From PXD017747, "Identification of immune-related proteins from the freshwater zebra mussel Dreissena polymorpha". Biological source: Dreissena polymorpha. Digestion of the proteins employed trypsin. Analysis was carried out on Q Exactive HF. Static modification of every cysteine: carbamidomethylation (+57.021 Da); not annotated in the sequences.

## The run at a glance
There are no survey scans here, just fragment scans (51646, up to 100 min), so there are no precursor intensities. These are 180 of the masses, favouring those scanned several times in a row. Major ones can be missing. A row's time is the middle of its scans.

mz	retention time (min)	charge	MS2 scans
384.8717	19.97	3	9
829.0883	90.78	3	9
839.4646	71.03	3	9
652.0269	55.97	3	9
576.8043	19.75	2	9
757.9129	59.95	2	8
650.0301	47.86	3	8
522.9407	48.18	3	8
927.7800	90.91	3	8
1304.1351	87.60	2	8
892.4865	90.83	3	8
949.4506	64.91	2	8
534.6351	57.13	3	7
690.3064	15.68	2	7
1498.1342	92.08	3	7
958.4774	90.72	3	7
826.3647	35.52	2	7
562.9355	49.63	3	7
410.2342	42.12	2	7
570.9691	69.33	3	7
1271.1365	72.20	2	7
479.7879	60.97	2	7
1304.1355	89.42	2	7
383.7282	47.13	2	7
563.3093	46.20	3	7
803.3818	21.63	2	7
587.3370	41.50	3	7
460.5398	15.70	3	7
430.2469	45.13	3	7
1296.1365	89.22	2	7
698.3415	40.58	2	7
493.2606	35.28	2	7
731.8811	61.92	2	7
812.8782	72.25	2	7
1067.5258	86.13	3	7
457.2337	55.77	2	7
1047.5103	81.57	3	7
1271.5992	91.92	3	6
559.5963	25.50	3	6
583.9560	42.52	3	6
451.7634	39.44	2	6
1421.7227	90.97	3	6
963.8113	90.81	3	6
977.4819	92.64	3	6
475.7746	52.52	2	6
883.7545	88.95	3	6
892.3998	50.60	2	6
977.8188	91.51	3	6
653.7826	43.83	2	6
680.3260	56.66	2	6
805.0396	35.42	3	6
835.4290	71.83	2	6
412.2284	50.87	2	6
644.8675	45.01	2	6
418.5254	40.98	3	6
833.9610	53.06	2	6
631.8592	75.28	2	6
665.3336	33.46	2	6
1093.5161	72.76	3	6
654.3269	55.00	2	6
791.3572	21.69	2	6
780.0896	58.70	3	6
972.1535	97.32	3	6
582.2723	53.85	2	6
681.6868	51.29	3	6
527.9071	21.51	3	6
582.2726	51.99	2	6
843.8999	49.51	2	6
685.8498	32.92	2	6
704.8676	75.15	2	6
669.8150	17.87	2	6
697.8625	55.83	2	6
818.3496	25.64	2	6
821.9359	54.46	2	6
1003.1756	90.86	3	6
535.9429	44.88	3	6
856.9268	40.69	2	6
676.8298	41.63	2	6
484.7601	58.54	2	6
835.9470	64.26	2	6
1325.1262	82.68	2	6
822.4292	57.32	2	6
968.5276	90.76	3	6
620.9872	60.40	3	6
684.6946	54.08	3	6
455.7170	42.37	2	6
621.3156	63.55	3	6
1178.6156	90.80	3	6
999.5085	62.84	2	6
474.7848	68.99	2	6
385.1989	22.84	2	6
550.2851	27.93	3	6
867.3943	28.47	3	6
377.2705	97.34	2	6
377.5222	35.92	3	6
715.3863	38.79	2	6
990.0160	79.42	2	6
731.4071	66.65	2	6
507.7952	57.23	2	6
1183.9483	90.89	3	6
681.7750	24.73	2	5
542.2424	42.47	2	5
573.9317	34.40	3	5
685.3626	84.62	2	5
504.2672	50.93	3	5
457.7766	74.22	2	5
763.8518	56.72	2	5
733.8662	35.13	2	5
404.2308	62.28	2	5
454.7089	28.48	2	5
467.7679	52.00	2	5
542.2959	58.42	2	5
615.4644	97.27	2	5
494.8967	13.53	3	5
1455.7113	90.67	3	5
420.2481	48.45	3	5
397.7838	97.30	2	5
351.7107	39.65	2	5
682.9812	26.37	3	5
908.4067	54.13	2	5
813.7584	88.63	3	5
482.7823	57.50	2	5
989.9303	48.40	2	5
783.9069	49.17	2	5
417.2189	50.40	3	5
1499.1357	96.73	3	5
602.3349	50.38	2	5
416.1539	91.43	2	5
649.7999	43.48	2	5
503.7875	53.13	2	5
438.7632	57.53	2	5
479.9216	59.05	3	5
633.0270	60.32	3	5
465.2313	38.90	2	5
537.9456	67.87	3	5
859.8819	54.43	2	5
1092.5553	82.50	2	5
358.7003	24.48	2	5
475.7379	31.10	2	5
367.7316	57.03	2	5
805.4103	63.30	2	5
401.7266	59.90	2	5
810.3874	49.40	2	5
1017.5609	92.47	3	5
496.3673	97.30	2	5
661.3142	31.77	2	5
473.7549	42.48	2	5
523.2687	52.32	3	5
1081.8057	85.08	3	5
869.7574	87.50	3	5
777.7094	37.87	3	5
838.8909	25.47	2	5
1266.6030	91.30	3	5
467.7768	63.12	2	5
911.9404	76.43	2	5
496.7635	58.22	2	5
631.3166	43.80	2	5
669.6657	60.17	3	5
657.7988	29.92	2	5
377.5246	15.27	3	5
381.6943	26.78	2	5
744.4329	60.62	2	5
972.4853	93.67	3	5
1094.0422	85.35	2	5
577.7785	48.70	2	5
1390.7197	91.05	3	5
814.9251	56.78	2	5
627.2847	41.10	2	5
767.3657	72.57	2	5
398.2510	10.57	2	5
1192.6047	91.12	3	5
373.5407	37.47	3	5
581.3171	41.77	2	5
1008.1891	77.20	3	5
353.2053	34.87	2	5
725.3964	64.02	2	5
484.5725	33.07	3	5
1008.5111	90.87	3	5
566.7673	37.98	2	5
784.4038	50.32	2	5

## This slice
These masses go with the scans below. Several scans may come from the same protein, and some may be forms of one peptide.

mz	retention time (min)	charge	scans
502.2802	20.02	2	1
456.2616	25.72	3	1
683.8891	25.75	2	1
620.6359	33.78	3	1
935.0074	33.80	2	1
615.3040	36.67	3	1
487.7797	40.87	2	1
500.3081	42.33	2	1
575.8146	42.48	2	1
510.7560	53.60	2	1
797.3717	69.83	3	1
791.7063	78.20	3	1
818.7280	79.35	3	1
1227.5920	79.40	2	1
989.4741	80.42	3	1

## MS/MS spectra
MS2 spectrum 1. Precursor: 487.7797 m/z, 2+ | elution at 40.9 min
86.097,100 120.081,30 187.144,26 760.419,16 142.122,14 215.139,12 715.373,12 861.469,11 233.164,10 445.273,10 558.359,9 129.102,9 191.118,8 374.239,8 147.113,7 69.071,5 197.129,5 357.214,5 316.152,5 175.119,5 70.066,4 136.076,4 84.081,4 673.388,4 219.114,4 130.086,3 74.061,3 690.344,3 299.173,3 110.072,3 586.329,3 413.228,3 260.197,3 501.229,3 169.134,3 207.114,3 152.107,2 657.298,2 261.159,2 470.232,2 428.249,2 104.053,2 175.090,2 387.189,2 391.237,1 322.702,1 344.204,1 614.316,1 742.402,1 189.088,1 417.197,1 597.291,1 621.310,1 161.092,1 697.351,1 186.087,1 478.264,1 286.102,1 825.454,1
Peaks accounted for: 147.113 -> y1 +K | 260.197 -> y2 +L | 374.239 -> y3 +N | 445.273 -> y4 +A | 558.359 -> y5 +I | 673.388 -> y6 +D | 760.419 -> y7 +S | 861.469 -> y8 +T | 215.139 -> b2 +IT | 417.197 -> b4 +SD | 129.102 -> y1-H2O | 130.086 -> y1-NH3 | 357.214 -> y3-NH3 | 428.249 -> y4-NH3 | 742.402 -> y7-H2O | 197.129 -> b2-H2O | 697.351 -> b7-H2O | 187.144 -> a2 | 161.092 -> int TS-CO | 186.087 -> int AN | 189.088 -> int TS | 299.173 -> int IAN | 316.152 -> int SDI | 387.189 -> int SDIA | 74.061 -> Imm-T | 84.081 -> Imm-K-NH3 | 86.097 -> Imm-L/I
Best hit: ITSDIANLK
How sure: moderate

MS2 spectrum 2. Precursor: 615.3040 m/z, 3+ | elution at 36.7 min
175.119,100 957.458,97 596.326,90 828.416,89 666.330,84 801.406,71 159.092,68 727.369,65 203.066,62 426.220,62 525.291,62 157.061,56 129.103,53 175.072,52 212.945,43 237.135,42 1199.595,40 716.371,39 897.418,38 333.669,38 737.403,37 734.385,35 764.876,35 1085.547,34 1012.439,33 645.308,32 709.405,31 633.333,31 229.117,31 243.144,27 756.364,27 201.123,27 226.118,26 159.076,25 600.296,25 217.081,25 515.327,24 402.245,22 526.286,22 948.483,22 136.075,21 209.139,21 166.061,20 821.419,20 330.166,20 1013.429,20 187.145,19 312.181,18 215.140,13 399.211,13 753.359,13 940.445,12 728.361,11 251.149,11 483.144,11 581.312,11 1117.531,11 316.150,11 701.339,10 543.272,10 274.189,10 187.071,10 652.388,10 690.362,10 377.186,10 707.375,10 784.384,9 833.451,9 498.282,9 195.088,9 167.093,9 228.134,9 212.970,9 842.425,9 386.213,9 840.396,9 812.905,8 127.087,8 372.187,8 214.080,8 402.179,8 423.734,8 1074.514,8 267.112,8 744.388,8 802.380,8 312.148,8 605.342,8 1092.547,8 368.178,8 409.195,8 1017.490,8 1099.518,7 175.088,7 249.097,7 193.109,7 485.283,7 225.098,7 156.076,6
Peaks accounted for: 175.119 -> y1 +R | 312.181 -> y2 +H | 426.220 -> y3 +N | 525.291 -> y4 +V | 596.326 -> y5 +A | 727.369 -> y6 +M | 828.416 -> y7 +T | 957.458 -> y8 +E | 1085.547 -> y9 +K | 543.272 -> y9^2 | 1199.595 -> y10 +N | 600.296 -> y10^2 | 707.375 -> y12^2 +TI | 764.876 -> y13^2 +D | 821.419 -> y14^2 +I | 203.066 -> b2 +SD | 316.150 -> b3 +I | 645.308 -> b6 +DTI | 1117.531 -> b10 | 409.195 -> y3-NH3 | 940.445 -> y8-NH3 | 756.364 -> y13-NH3^2 | 812.905 -> y14-NH3^2 | 1099.518 -> b10-H2O | 701.339 -> b13-NH3^2 | 175.072 -> a2 | 187.145 -> int TI-CO | 201.123 -> int DI-CO | 215.140 -> int TI | 217.081 -> int DT | 228.134 -> int IN | 229.117 -> int DI | 243.144 -> int NK | 330.166 -> int IDT | 372.187 -> int NKE
Best hit: SDIDTINKETMAVNHR
How sure: very high
Probably mixed in: ERFSLTVDGSSPEQHR [z=3] - 633.333 -> b5 | 666.330 -> y5 | 734.385 -> b6 | 753.359 -> y6 | 833.451 -> b7 | 840.396 -> y7 | 897.418 -> y8 | 948.483 -> b8 | 1012.439 -> y9

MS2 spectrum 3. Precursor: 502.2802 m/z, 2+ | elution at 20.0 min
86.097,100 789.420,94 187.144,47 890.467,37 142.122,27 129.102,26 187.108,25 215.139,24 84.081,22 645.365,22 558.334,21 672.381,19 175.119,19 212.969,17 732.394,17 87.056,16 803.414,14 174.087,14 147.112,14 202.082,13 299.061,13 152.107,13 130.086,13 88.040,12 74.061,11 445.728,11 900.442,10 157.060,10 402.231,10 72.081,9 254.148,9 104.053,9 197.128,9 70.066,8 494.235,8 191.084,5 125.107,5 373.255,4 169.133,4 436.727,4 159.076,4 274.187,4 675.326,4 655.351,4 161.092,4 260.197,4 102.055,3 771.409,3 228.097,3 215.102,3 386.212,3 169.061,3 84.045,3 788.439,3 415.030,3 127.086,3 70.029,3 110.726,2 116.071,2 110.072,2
Peaks accounted for: 175.119 -> y1 +R | 274.187 -> y2 +V | 373.255 -> y3 +V | 558.334 -> y5 +GQ | 645.365 -> y6 +S | 732.394 -> y7 +S | 789.420 -> y8 +G | 890.467 -> y9 +T | 215.139 -> b2 +LT | 771.409 -> y8-H2O | 386.212 -> y8-H2O^2 | 436.727 -> y9-H2O^2 | 197.128 -> b2-H2O | 254.148 -> b3-H2O | 187.144 -> a2 | 159.076 -> int TG | 72.081 -> Imm-V | 74.061 -> Imm-T | 84.045 -> Imm-Q-NH3 | 86.097 -> Imm-L/I
Best hit: LTGSSGQVVR
How sure: very high

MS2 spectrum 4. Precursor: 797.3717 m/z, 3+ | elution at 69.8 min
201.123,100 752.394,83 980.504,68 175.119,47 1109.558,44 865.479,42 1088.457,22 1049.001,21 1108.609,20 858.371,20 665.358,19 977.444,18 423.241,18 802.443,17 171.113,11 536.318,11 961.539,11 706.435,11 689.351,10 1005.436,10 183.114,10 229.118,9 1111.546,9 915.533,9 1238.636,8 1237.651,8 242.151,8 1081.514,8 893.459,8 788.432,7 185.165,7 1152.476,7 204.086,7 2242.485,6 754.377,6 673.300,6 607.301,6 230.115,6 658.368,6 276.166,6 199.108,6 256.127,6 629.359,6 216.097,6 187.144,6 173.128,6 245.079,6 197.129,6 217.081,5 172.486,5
Peaks accounted for: 175.119 -> y1 +R | 276.166 -> y2 +T | 423.241 -> y3 +F | 536.318 -> y4 +L | 665.358 -> y5 +E | 752.394 -> y6 +S | 865.479 -> y7 +I | 980.504 -> y8 +D | 1109.558 -> y9 +E | 1237.651 -> y10 +K | 229.118 -> b2 +DL | 858.371 -> b7 | 1005.436 -> b8 +F | 1152.476 -> b9 +M[Oxidation] | 201.123 -> a2 | 217.081 -> int SE | 245.079 -> int DE
Best hit: DLNDERDFM[Oxidation]KEDISELFTR as its M+1 isotope
How sure: very high

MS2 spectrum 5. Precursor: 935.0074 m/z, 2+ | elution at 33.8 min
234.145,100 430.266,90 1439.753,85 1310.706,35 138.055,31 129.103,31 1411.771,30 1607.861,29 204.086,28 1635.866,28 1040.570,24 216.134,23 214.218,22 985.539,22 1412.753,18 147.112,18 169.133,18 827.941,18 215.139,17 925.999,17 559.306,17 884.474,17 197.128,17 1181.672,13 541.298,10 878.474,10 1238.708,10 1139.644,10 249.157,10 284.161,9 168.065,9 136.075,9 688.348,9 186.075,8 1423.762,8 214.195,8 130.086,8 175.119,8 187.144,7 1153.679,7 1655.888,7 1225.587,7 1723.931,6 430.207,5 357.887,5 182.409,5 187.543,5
Compared with scan 3, this peptide measures about 865.45 Da heavier. The peaks in common include that scan's b2. Shifted by that mass: that scan's y1 to 1040.570 (y9 here), y2 to 1139.644 (y10 here), y3 to 1238.708 (y11 here).
Peaks accounted for: 147.112 -> y1 +K | 234.145 -> y2 +S | 430.266 -> y4 +PV | 559.306 -> y5 +E | 688.348 -> y6 +E | 884.474 -> y8 +PV | 1040.570 -> y9 +R | 1139.644 -> y10 +V | 1238.708 -> y11 +V | 827.941 -> y16^2 | 878.474 -> y17^2 +T | 215.139 -> b2 +LT | 985.539 -> b10 | 1181.672 -> b12 +PV | 1310.706 -> b13 +E | 1439.753 -> b14 +E | 1635.866 -> b16 +PV | 129.103 -> y1-H2O | 130.086 -> y1-NH3 | 216.134 -> y2-H2O | 541.298 -> y5-H2O | 197.128 -> b2-H2O | 187.144 -> a2 | 925.999 -> prec-H2O^2 | 284.161 -> int PVS
Best hit: LTGSSGQVVRPVEEPVSK
How sure: very high

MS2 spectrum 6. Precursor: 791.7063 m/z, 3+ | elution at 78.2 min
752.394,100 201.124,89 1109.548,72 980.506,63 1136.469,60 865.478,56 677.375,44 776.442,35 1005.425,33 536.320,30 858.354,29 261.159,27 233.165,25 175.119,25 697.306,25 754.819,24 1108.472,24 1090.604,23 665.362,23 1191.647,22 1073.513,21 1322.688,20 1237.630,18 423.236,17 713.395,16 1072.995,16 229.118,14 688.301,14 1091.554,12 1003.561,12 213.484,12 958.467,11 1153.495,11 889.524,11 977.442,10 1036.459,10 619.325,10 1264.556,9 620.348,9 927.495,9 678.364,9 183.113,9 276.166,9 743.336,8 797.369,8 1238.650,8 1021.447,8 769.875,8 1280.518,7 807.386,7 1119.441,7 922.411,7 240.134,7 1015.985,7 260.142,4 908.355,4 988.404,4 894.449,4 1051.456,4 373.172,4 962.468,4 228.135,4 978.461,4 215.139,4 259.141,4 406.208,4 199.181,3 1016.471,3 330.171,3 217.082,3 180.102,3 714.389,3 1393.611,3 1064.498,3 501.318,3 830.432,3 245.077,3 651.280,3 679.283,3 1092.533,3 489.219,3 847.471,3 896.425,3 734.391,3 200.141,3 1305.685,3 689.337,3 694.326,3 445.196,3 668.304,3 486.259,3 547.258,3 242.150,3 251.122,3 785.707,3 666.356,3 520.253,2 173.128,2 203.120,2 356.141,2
Peaks accounted for: 175.119 -> y1 +R | 276.166 -> y2 +T | 423.236 -> y3 +F | 536.320 -> y4 +L | 665.362 -> y5 +E | 752.394 -> y6 +S | 865.478 -> y7 +I | 980.506 -> y8 +D | 1109.548 -> y9 +E | 1237.630 -> y10 +K | 619.325 -> y10^2 | 958.467 -> y15^2 | 1015.985 -> y16^2 +D | 1072.995 -> y17^2 +N | 229.118 -> b2 +DL | 743.336 -> b6 | 858.354 -> b7 +D | 1005.425 -> b8 +F | 1136.469 -> b9 +M | 1264.556 -> b10 +K | 1393.611 -> b11 +E | 697.306 -> b11^2 | 754.819 -> b12^2 +D | 259.141 -> y2-NH3 | 406.208 -> y3-NH3 | 203.120 -> y3-H2O^2 | 734.391 -> y6-H2O | 847.471 -> y7-H2O | 1092.533 -> y9-NH3 | 807.386 -> y13-NH3^2 | 1064.498 -> y17-NH3^2 | 988.404 -> b8-NH3 | 1119.441 -> b9-NH3 | 688.301 -> b11-H2O^2 | 201.124 -> a2 | 1108.472 -> a9 | 785.707 -> prec-H2O^3 | 200.141 -> int LN-CO | 217.082 -> int SE | 228.135 -> int LN | 233.165 -> int LF-CO | 245.077 -> int DE | 260.142 -> int MK | 261.159 -> int LF | 373.172 -> int KED | 445.196 -> int EDIS | 486.259 -> int KEDI
Best hit: DLNDERDFMKEDISELFTR
How sure: very high

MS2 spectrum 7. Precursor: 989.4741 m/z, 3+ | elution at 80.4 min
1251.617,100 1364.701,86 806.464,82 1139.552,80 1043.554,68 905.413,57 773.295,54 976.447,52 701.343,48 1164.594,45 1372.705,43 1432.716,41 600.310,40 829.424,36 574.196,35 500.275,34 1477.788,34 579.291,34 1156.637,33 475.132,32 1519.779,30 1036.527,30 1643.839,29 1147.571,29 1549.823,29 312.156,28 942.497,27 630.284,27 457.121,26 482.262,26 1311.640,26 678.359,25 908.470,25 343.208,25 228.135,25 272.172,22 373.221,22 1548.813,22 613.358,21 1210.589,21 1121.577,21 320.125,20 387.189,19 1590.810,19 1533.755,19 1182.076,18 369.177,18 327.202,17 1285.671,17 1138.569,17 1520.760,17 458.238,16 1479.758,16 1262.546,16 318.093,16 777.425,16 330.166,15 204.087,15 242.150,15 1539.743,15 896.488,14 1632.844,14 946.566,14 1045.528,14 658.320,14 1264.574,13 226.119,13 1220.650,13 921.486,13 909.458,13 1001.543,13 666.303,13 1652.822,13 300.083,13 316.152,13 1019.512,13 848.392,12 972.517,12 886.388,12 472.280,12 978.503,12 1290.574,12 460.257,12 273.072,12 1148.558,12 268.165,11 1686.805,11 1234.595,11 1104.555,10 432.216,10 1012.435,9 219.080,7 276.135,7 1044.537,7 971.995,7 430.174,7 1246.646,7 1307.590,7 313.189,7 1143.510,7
Peaks accounted for: none
Best hit: no peptide assigned

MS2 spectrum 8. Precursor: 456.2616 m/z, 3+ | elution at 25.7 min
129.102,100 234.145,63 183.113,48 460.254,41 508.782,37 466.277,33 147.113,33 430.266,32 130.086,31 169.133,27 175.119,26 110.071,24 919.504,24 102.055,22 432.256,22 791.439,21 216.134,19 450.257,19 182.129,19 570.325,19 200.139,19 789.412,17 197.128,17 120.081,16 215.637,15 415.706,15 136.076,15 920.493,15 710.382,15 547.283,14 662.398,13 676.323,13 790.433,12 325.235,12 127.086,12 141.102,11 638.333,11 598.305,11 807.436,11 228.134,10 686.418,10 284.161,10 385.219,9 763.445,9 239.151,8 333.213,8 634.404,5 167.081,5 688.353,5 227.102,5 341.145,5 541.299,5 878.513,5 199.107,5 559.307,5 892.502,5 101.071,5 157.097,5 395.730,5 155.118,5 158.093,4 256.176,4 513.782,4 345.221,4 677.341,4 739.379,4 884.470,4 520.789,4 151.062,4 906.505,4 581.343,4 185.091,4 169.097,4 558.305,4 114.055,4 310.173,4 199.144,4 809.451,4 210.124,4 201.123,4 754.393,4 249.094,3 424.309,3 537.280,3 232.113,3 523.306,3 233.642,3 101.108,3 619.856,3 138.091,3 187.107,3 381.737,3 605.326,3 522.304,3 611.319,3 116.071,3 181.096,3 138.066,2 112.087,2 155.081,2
Compared with scan 5, this peptide measures about 502.24 Da lighter. Recurring here: that scan's y1, y2, y4, y5, y6 and y8.
Peaks accounted for: 147.113 -> y1 +K | 234.145 -> y2 +S | 333.213 -> y3 +V | 430.266 -> y4 +P | 215.637 -> y4^2 | 559.307 -> y5 +E | 688.353 -> y6 +E | 884.470 -> y8 +PV | 520.789 -> y9^2 +R | 570.325 -> y10^2 +V | 619.856 -> y11^2 +V | 228.134 -> b2 +QV | 129.102 -> y1-H2O | 130.086 -> y1-NH3 | 216.134 -> y2-H2O | 541.299 -> y5-H2O | 210.124 -> b2-H2O | 310.173 -> b3-NH3 | 466.277 -> b4-NH3 | 233.642 -> b4-NH3^2 | 662.398 -> b6-NH3 | 791.439 -> b7-NH3 | 395.730 -> b7-H2O^2 | 919.504 -> b8-H2O | 460.254 -> b8-H2O^2 | 508.782 -> b9-H2O^2 | 101.071 -> a1 | 200.139 -> a2 | 450.257 -> prec-H2O^3 | 169.097 -> int VS-H2O | 169.133 -> int PV-CO | 187.107 -> int VS | 197.128 -> int PV | 199.107 -> int EP-CO | 199.144 -> int VV | 227.102 -> int EP | 256.176 -> int VR | 284.161 -> int PVS | 101.108 -> Imm-K | 102.055 -> Imm-E | 112.087 -> Imm-R-NH3
Best hit: QVVRPVEEPVSK
How sure: very high

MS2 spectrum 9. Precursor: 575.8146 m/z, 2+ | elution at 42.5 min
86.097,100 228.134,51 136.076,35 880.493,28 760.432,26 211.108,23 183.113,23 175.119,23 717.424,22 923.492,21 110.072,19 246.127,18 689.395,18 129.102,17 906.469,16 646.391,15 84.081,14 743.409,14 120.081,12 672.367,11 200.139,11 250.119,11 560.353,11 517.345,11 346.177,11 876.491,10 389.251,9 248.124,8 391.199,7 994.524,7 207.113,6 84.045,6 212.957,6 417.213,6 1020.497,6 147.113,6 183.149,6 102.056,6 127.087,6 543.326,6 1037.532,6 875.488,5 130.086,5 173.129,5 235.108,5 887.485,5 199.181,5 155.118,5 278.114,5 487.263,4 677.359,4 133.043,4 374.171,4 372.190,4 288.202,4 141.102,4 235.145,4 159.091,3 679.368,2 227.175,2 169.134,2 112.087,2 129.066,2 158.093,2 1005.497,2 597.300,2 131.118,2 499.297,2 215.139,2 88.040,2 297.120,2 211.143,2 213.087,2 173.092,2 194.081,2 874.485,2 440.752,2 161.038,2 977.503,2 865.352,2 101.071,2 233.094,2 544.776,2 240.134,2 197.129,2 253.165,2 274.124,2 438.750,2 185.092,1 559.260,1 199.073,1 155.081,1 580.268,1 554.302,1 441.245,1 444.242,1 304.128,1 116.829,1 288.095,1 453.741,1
Peaks accounted for: 175.119 -> y1 +R | 288.202 -> y2 +L | 389.251 -> y3 +T | 560.353 -> y4 +K[Carbamyl] | 689.395 -> y5 +E | 760.432 -> y6 +A | 923.492 -> y7 +Y | 1037.532 -> y8 +N | 228.134 -> b2 +LN | 391.199 -> b3 +Y | 158.093 -> y1-NH3 | 543.326 -> y4-NH3 | 672.367 -> y5-NH3 | 743.409 -> y6-NH3 | 906.469 -> y7-NH3 | 453.741 -> y7-NH3^2 | 211.108 -> b2-NH3 | 374.171 -> b3-NH3 | 200.139 -> a2 | 197.129 -> int TL-H2O | 207.113 -> int YA-CO | 215.139 -> int TL | 235.108 -> int YA | 250.119 -> int NY-CO | 278.114 -> int NY | 372.190 -> int AEK[Carbamyl] | 84.045 -> Imm-E-H2O | 86.097 -> Imm-L/I | 102.056 -> Imm-E | 112.087 -> Imm-R-NH3 | 136.076 -> Imm-Y
Best hit: LNYAEK[Carbamyl]TLR
How sure: high

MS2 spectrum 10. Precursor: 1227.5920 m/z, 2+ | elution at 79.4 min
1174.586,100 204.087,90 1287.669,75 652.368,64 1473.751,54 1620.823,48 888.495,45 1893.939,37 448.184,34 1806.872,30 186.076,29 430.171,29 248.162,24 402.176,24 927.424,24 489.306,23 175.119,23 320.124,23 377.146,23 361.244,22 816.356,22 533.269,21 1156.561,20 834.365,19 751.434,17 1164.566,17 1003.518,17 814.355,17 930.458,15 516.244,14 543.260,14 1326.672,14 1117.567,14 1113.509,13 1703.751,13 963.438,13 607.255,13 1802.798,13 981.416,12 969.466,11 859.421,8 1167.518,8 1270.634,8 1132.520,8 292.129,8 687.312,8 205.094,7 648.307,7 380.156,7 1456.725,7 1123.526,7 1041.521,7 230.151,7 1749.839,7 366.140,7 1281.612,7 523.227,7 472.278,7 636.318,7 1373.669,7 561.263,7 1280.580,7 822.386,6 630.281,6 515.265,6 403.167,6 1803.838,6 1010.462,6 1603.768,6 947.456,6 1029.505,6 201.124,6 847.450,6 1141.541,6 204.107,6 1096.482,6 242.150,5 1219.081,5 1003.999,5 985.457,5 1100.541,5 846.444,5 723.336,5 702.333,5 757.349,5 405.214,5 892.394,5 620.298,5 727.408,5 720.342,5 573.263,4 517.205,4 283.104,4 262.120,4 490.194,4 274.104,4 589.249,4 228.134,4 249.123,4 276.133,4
Peaks accounted for: 248.162 -> y2 +TK | 361.244 -> y3 +L | 489.306 -> y4 +Q | 652.368 -> y5 +Y | 751.434 -> y6 +V | 888.495 -> y7 +H | 1003.518 -> y8 +D | 1117.567 -> y9 +N | 1174.586 -> y10 +G | 1287.669 -> y11 +L | 1473.751 -> y12 +W | 1620.823 -> y13 +F | 1749.839 -> y14 +E | 1806.872 -> y15 +G | 1893.939 -> y16 +S | 947.456 -> y16^2 | 1003.999 -> y17^2 +L | 276.133 -> b3 +AGF | 448.184 -> b5 +GD | 561.263 -> b6 +L | 648.307 -> b7 +S | 834.365 -> b9 +GE | 981.416 -> b10 +F | 1167.518 -> b11 +W | 1280.580 -> b12 +L | 1703.751 -> b16 | 1802.798 -> b17 +V | 230.151 -> y2-H2O | 472.278 -> y4-NH3 | 1100.541 -> y9-NH3 | 1156.561 -> y10-H2O | 1270.634 -> y11-NH3 | 1456.725 -> y12-NH3 | 1603.768 -> y13-NH3 | 430.171 -> b5-H2O | 543.260 -> b6-H2O | 630.281 -> b7-H2O | 687.312 -> b8-H2O | 816.356 -> b9-H2O | 963.438 -> b10-H2O | 533.269 -> a6 | 1219.081 -> prec-NH3^2 | 201.124 -> int LS | 242.150 -> int QL | 262.120 -> int GFG | 274.104 -> int SGE | 292.129 -> int YQ | 320.124 -> int FGD | 377.146 -> int GFGD | 405.214 -> int YQL
Best hit: AGFGDLSGEFWLGNDHVYQLTK
How sure: very high

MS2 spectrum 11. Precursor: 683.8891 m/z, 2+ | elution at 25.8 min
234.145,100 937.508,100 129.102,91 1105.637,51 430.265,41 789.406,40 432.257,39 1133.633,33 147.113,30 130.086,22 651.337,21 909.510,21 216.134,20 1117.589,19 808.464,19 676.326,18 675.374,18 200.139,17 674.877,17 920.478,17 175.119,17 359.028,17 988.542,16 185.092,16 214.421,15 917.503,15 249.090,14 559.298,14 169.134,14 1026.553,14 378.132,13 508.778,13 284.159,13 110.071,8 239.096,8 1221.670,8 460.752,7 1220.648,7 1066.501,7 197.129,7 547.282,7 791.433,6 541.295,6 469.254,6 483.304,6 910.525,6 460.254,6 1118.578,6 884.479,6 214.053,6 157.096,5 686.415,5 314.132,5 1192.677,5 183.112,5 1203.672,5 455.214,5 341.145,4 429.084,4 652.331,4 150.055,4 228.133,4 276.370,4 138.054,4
The same neutral mass as scan 8, at another charge and at about the same time. The peaks in common include that scan's b2, y1, y2, y4, y5 and y8.
Peaks accounted for: 147.113 -> y1 +K | 234.145 -> y2 +S | 430.265 -> y4 +PV | 559.298 -> y5 +E | 884.479 -> y8 +PVE | 228.133 -> b2 +QV | 483.304 -> b4 +VR | 808.464 -> b7 +PVE | 937.508 -> b8 +E | 469.254 -> b8^2 | 1133.633 -> b10 +PV | 1220.648 -> b11 +S | 129.102 -> y1-H2O | 130.086 -> y1-NH3 | 216.134 -> y2-H2O | 541.295 -> y5-H2O | 1221.670 -> y11-NH3 | 791.433 -> b7-NH3 | 920.478 -> b8-NH3 | 460.254 -> b8-H2O^2 | 460.752 -> b8-NH3^2 | 508.778 -> b9-H2O^2 | 200.139 -> a2 | 909.510 -> a8 | 1105.637 -> a10 | 674.877 -> prec-H2O^2 | 675.374 -> prec-NH3^2 | 169.134 -> int PV-CO | 197.129 -> int PV | 284.159 -> int PVS | 455.214 -> int PVEE | 651.337 -> int PVEEPV
Best hit: QVVRPVEEPVSK
How sure: very high

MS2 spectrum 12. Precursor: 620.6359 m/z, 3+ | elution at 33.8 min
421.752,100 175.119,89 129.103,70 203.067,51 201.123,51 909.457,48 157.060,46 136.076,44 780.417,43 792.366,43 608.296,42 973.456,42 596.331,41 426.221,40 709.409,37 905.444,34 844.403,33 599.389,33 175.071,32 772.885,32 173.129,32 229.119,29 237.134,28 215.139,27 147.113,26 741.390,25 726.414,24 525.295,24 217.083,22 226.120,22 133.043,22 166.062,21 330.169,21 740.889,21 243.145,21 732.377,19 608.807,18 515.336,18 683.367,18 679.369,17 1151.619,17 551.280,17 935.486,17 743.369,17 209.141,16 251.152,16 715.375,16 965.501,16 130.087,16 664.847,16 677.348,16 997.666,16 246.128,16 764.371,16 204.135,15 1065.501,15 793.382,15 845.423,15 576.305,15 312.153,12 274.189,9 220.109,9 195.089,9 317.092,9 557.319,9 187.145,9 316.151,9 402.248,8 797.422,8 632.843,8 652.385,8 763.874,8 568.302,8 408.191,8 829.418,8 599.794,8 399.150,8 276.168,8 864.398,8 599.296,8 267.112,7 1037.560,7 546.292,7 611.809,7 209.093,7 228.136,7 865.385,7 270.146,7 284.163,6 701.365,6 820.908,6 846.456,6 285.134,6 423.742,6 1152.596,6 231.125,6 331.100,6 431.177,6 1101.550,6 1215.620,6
Relative to scan 2, the neutral mass is about 16.00 Da heavier. Shared peaks include scan 2's b2, b3, y1, y3, y4 and y5. Shifted by that mass, divided by the ion's charge: that scan's y6 to 743.369, y7 to 844.403, y8 to 973.456, y9 to 1101.550, y9^2 to 551.280.
Peaks accounted for: 175.119 -> y1 +R | 426.221 -> y3 +NH | 525.295 -> y4 +V | 596.331 -> y5 +A | 743.369 -> y6 +M[Oxidation] | 844.403 -> y7 +T | 973.456 -> y8 +E | 1101.550 -> y9 +K | 551.280 -> y9^2 | 608.296 -> y10^2 +N | 664.847 -> y11^2 +I | 715.375 -> y12^2 +T | 772.885 -> y13^2 +D | 829.418 -> y14^2 +I | 203.067 -> b2 +SD | 316.151 -> b3 +I | 431.177 -> b4 +D | 679.369 -> y6-CH4SO | 780.417 -> y7-CH4SO | 909.457 -> y8-CH4SO | 576.305 -> y10-CH4SO^2 | 599.296 -> y10-H2O^2 | 599.794 -> y10-NH3^2 | 632.843 -> y11-CH4SO^2 | 683.367 -> y12-CH4SO^2 | 763.874 -> y13-H2O^2 | 764.371 -> y13-NH3^2 | 797.422 -> y14-CH4SO^2 | 820.908 -> y14-NH3^2 | 175.071 -> a2 | 312.153 -> int IDT-H2O | 330.169 -> int IDT
Best hit: SDIDTINKETM[Oxidation]AVNHR
How sure: very high

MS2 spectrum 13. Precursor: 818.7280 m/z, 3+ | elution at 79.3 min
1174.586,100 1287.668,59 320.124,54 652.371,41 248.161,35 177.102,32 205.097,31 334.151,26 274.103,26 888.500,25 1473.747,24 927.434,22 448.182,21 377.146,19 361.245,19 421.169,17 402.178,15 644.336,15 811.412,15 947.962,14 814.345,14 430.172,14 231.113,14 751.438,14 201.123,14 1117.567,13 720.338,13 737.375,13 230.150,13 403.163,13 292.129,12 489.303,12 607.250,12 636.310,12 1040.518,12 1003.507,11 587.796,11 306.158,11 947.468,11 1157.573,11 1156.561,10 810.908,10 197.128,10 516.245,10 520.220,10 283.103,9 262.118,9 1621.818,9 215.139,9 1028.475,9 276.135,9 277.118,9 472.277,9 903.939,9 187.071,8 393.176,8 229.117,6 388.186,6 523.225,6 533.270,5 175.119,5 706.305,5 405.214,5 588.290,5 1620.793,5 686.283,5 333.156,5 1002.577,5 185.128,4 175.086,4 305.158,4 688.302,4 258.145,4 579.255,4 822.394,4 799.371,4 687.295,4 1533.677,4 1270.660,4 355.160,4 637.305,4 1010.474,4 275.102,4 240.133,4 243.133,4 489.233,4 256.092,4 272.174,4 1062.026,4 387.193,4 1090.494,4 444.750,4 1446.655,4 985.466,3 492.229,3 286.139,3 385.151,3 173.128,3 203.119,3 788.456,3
The same neutral mass as scan 10, in a different charge state and at about the same time. Shared peaks include scan 10's y7, y8, y9, y10, y11, y12, y13 and y16^2.
Peaks accounted for: 248.161 -> y2 +TK | 361.245 -> y3 +L | 489.303 -> y4 +Q | 652.371 -> y5 +Y | 751.438 -> y6 +V | 888.500 -> y7 +H | 444.750 -> y7^2 | 1003.507 -> y8 +D | 1117.567 -> y9 +N | 1174.586 -> y10 +G | 587.796 -> y10^2 | 1287.668 -> y11 +L | 644.336 -> y11^2 | 1473.747 -> y12 +W | 737.375 -> y12^2 | 1620.793 -> y13 +F | 810.908 -> y13^2 | 903.939 -> y15^2 +GE | 947.468 -> y16^2 +S | 276.135 -> b3 +AGF | 333.156 -> b4 +G | 448.182 -> b5 +D | 230.150 -> y2-H2O | 472.277 -> y4-NH3 | 1156.561 -> y10-H2O | 1157.573 -> y10-NH3 | 1270.660 -> y11-NH3 | 430.172 -> b5-H2O | 305.158 -> a4 | 173.128 -> int LS-CO | 177.102 -> int GF-CO | 187.071 -> int GE | 197.128 -> int LT-H2O | 201.123 -> int LS | 205.097 -> int GF | 215.139 -> int LT | 229.117 -> int DL | 240.133 -> int LSG-H2O | 256.092 -> int SGE-H2O | 258.145 -> int LSG | 262.118 -> int GFG | 274.103 -> int SGE | 277.118 -> int EF | 286.139 -> int GDL | 292.129 -> int YQ | 320.124 -> int FGD | 377.146 -> int GFGD | 405.214 -> int YQL | 421.169 -> int SGEF | 520.220 -> int GEFW | 811.412 -> y13^2 iso1 | 947.962 -> y16^2 iso1
Best hit: AGFGDLSGEFWLGNDHVYQLTK
How sure: very high

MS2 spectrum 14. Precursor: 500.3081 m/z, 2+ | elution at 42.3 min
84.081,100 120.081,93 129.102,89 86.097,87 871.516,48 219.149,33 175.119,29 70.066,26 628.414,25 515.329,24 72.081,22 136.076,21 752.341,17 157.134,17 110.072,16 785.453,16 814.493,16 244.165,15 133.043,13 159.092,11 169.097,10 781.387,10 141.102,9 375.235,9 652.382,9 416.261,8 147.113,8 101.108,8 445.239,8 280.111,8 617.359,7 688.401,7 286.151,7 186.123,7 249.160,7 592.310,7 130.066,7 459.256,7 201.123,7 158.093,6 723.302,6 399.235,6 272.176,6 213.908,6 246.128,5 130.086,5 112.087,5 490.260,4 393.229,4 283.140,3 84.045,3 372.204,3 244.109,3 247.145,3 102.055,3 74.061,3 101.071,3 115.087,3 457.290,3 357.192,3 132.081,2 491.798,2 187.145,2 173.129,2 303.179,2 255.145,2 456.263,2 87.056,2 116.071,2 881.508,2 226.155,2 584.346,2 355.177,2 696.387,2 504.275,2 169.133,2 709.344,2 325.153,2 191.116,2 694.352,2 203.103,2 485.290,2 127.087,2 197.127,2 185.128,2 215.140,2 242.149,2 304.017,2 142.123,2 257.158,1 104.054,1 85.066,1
Peaks accounted for: 175.119 -> y1 +R | 303.179 -> y2 +Q | 416.261 -> y3 +I | 515.329 -> y4 +V | 628.414 -> y5 +I | 814.493 -> y6 +W | 871.516 -> y7 +G | 186.123 -> b2 +KG | 372.204 -> b3 +W | 485.290 -> b4 +I | 158.093 -> y1-NH3 | 286.151 -> y2-NH3 | 399.235 -> y3-NH3 | 169.097 -> b2-NH3 | 355.177 -> b3-NH3 | 101.108 -> a1 | 457.290 -> a4 | 491.798 -> prec-NH3^2 | 357.192 -> int GWI | 456.263 -> int GWIV | 72.081 -> Imm-V | 84.045 -> Imm-Q-NH3 | 84.081 -> Imm-K-NH3 | 86.097 -> Imm-L/I | 101.071 -> Imm-Q | 112.087 -> Imm-R-NH3 | 159.092 -> Imm-W
Best hit: KGWIVIQR
How sure: very high

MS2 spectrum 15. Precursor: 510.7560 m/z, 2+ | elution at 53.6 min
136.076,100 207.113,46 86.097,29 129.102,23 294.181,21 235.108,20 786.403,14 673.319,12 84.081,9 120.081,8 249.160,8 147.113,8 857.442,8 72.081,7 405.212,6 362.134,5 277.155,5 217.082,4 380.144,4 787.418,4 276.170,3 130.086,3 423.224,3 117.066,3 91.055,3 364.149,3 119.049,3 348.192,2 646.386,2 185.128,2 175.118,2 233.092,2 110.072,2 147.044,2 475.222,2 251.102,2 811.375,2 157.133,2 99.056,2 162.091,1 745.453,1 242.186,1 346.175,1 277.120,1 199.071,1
Peaks accounted for: 147.113 -> y1 +K | 294.181 -> y2 +F | 423.224 -> y3 +E | 673.319 -> y5 +YS | 786.403 -> y6 +L | 857.442 -> y7 +A | 235.108 -> b2 +YA | 348.192 -> b3 +L | 129.102 -> y1-H2O | 130.086 -> y1-NH3 | 276.170 -> y2-H2O | 277.155 -> y2-NH3 | 405.212 -> y3-H2O | 207.113 -> a2 | 157.133 -> int AL-CO | 185.128 -> int AL | 199.071 -> int SE-H2O | 217.082 -> int SE | 233.092 -> int YS-H2O | 251.102 -> int YS | 277.120 -> int EF | 362.134 -> int YSE-H2O | 364.149 -> int SEF | 380.144 -> int YSE | 84.081 -> Imm-K-NH3 | 86.097 -> Imm-L/I | 120.081 -> Imm-F | 136.076 -> Imm-Y
Best hit: YALYSEFK
How sure: very high

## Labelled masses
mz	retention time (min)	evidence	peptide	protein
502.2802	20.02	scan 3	LTGSSGQVVR	Fibrinogen C-terminal domain-containing protein (A0A9D4I8B6)
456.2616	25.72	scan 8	QVVRPVEEPVSK	Fibrinogen C-terminal domain-containing protein (A0A9D4I8B6)
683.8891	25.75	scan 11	QVVRPVEEPVSK	Fibrinogen C-terminal domain-containing protein (A0A9D4I8B6)
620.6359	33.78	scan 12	SDIDTINKETM[Oxidation]AVNHR	Fibrinogen C-terminal domain-containing protein (A0A9D4I8B6)
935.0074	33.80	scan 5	LTGSSGQVVRPVEEPVSK	Fibrinogen C-terminal domain-containing protein (A0A9D4I8B6)
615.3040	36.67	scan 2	SDIDTINKETMAVNHR	Fibrinogen C-terminal domain-containing protein (A0A9D4I8B6)
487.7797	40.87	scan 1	ITSDIANLK (uncertain)	a variant or close relative of Fibrinogen C-terminal domain-containing protein (A0A9D4I8B6), if the peptide is right
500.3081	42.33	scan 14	KGWIVIQR	Fibrinogen C-terminal domain-containing protein (A0A9D4I8B6)
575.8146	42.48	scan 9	LNYAEK[Carbamyl]TLR	Fibrinogen C-terminal domain-containing protein (A0A9D4I8B6)
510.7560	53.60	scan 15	YALYSEFK	Fibrinogen C-terminal domain-containing protein (A0A9D4I8B6)
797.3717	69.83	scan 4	DLNDERDFM[Oxidation]KEDISELFTR as its M+1 isotope	a variant or close relative of Fibrinogen C-terminal domain-containing protein (A0A9D4I8B6)
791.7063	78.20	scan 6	DLNDERDFMKEDISELFTR	a variant or close relative of Fibrinogen C-terminal domain-containing protein (A0A9D4I8B6)
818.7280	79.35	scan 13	AGFGDLSGEFWLGNDHVYQLTK	Fibrinogen C-terminal domain-containing protein (A0A9D4I8B6)
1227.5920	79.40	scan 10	AGFGDLSGEFWLGNDHVYQLTK	Fibrinogen C-terminal domain-containing protein (A0A9D4I8B6)
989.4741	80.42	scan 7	unknown	-

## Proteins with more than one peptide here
- Scans 2, 3, 4, 5, 6, 8, 9, 10, 11, 12, 13, 14 and 15: 9 peptides of Fibrinogen C-terminal domain-containing protein (DPMN_184954, A0A9D4I8B6) or of its close relatives. Scan 1 may belong here too.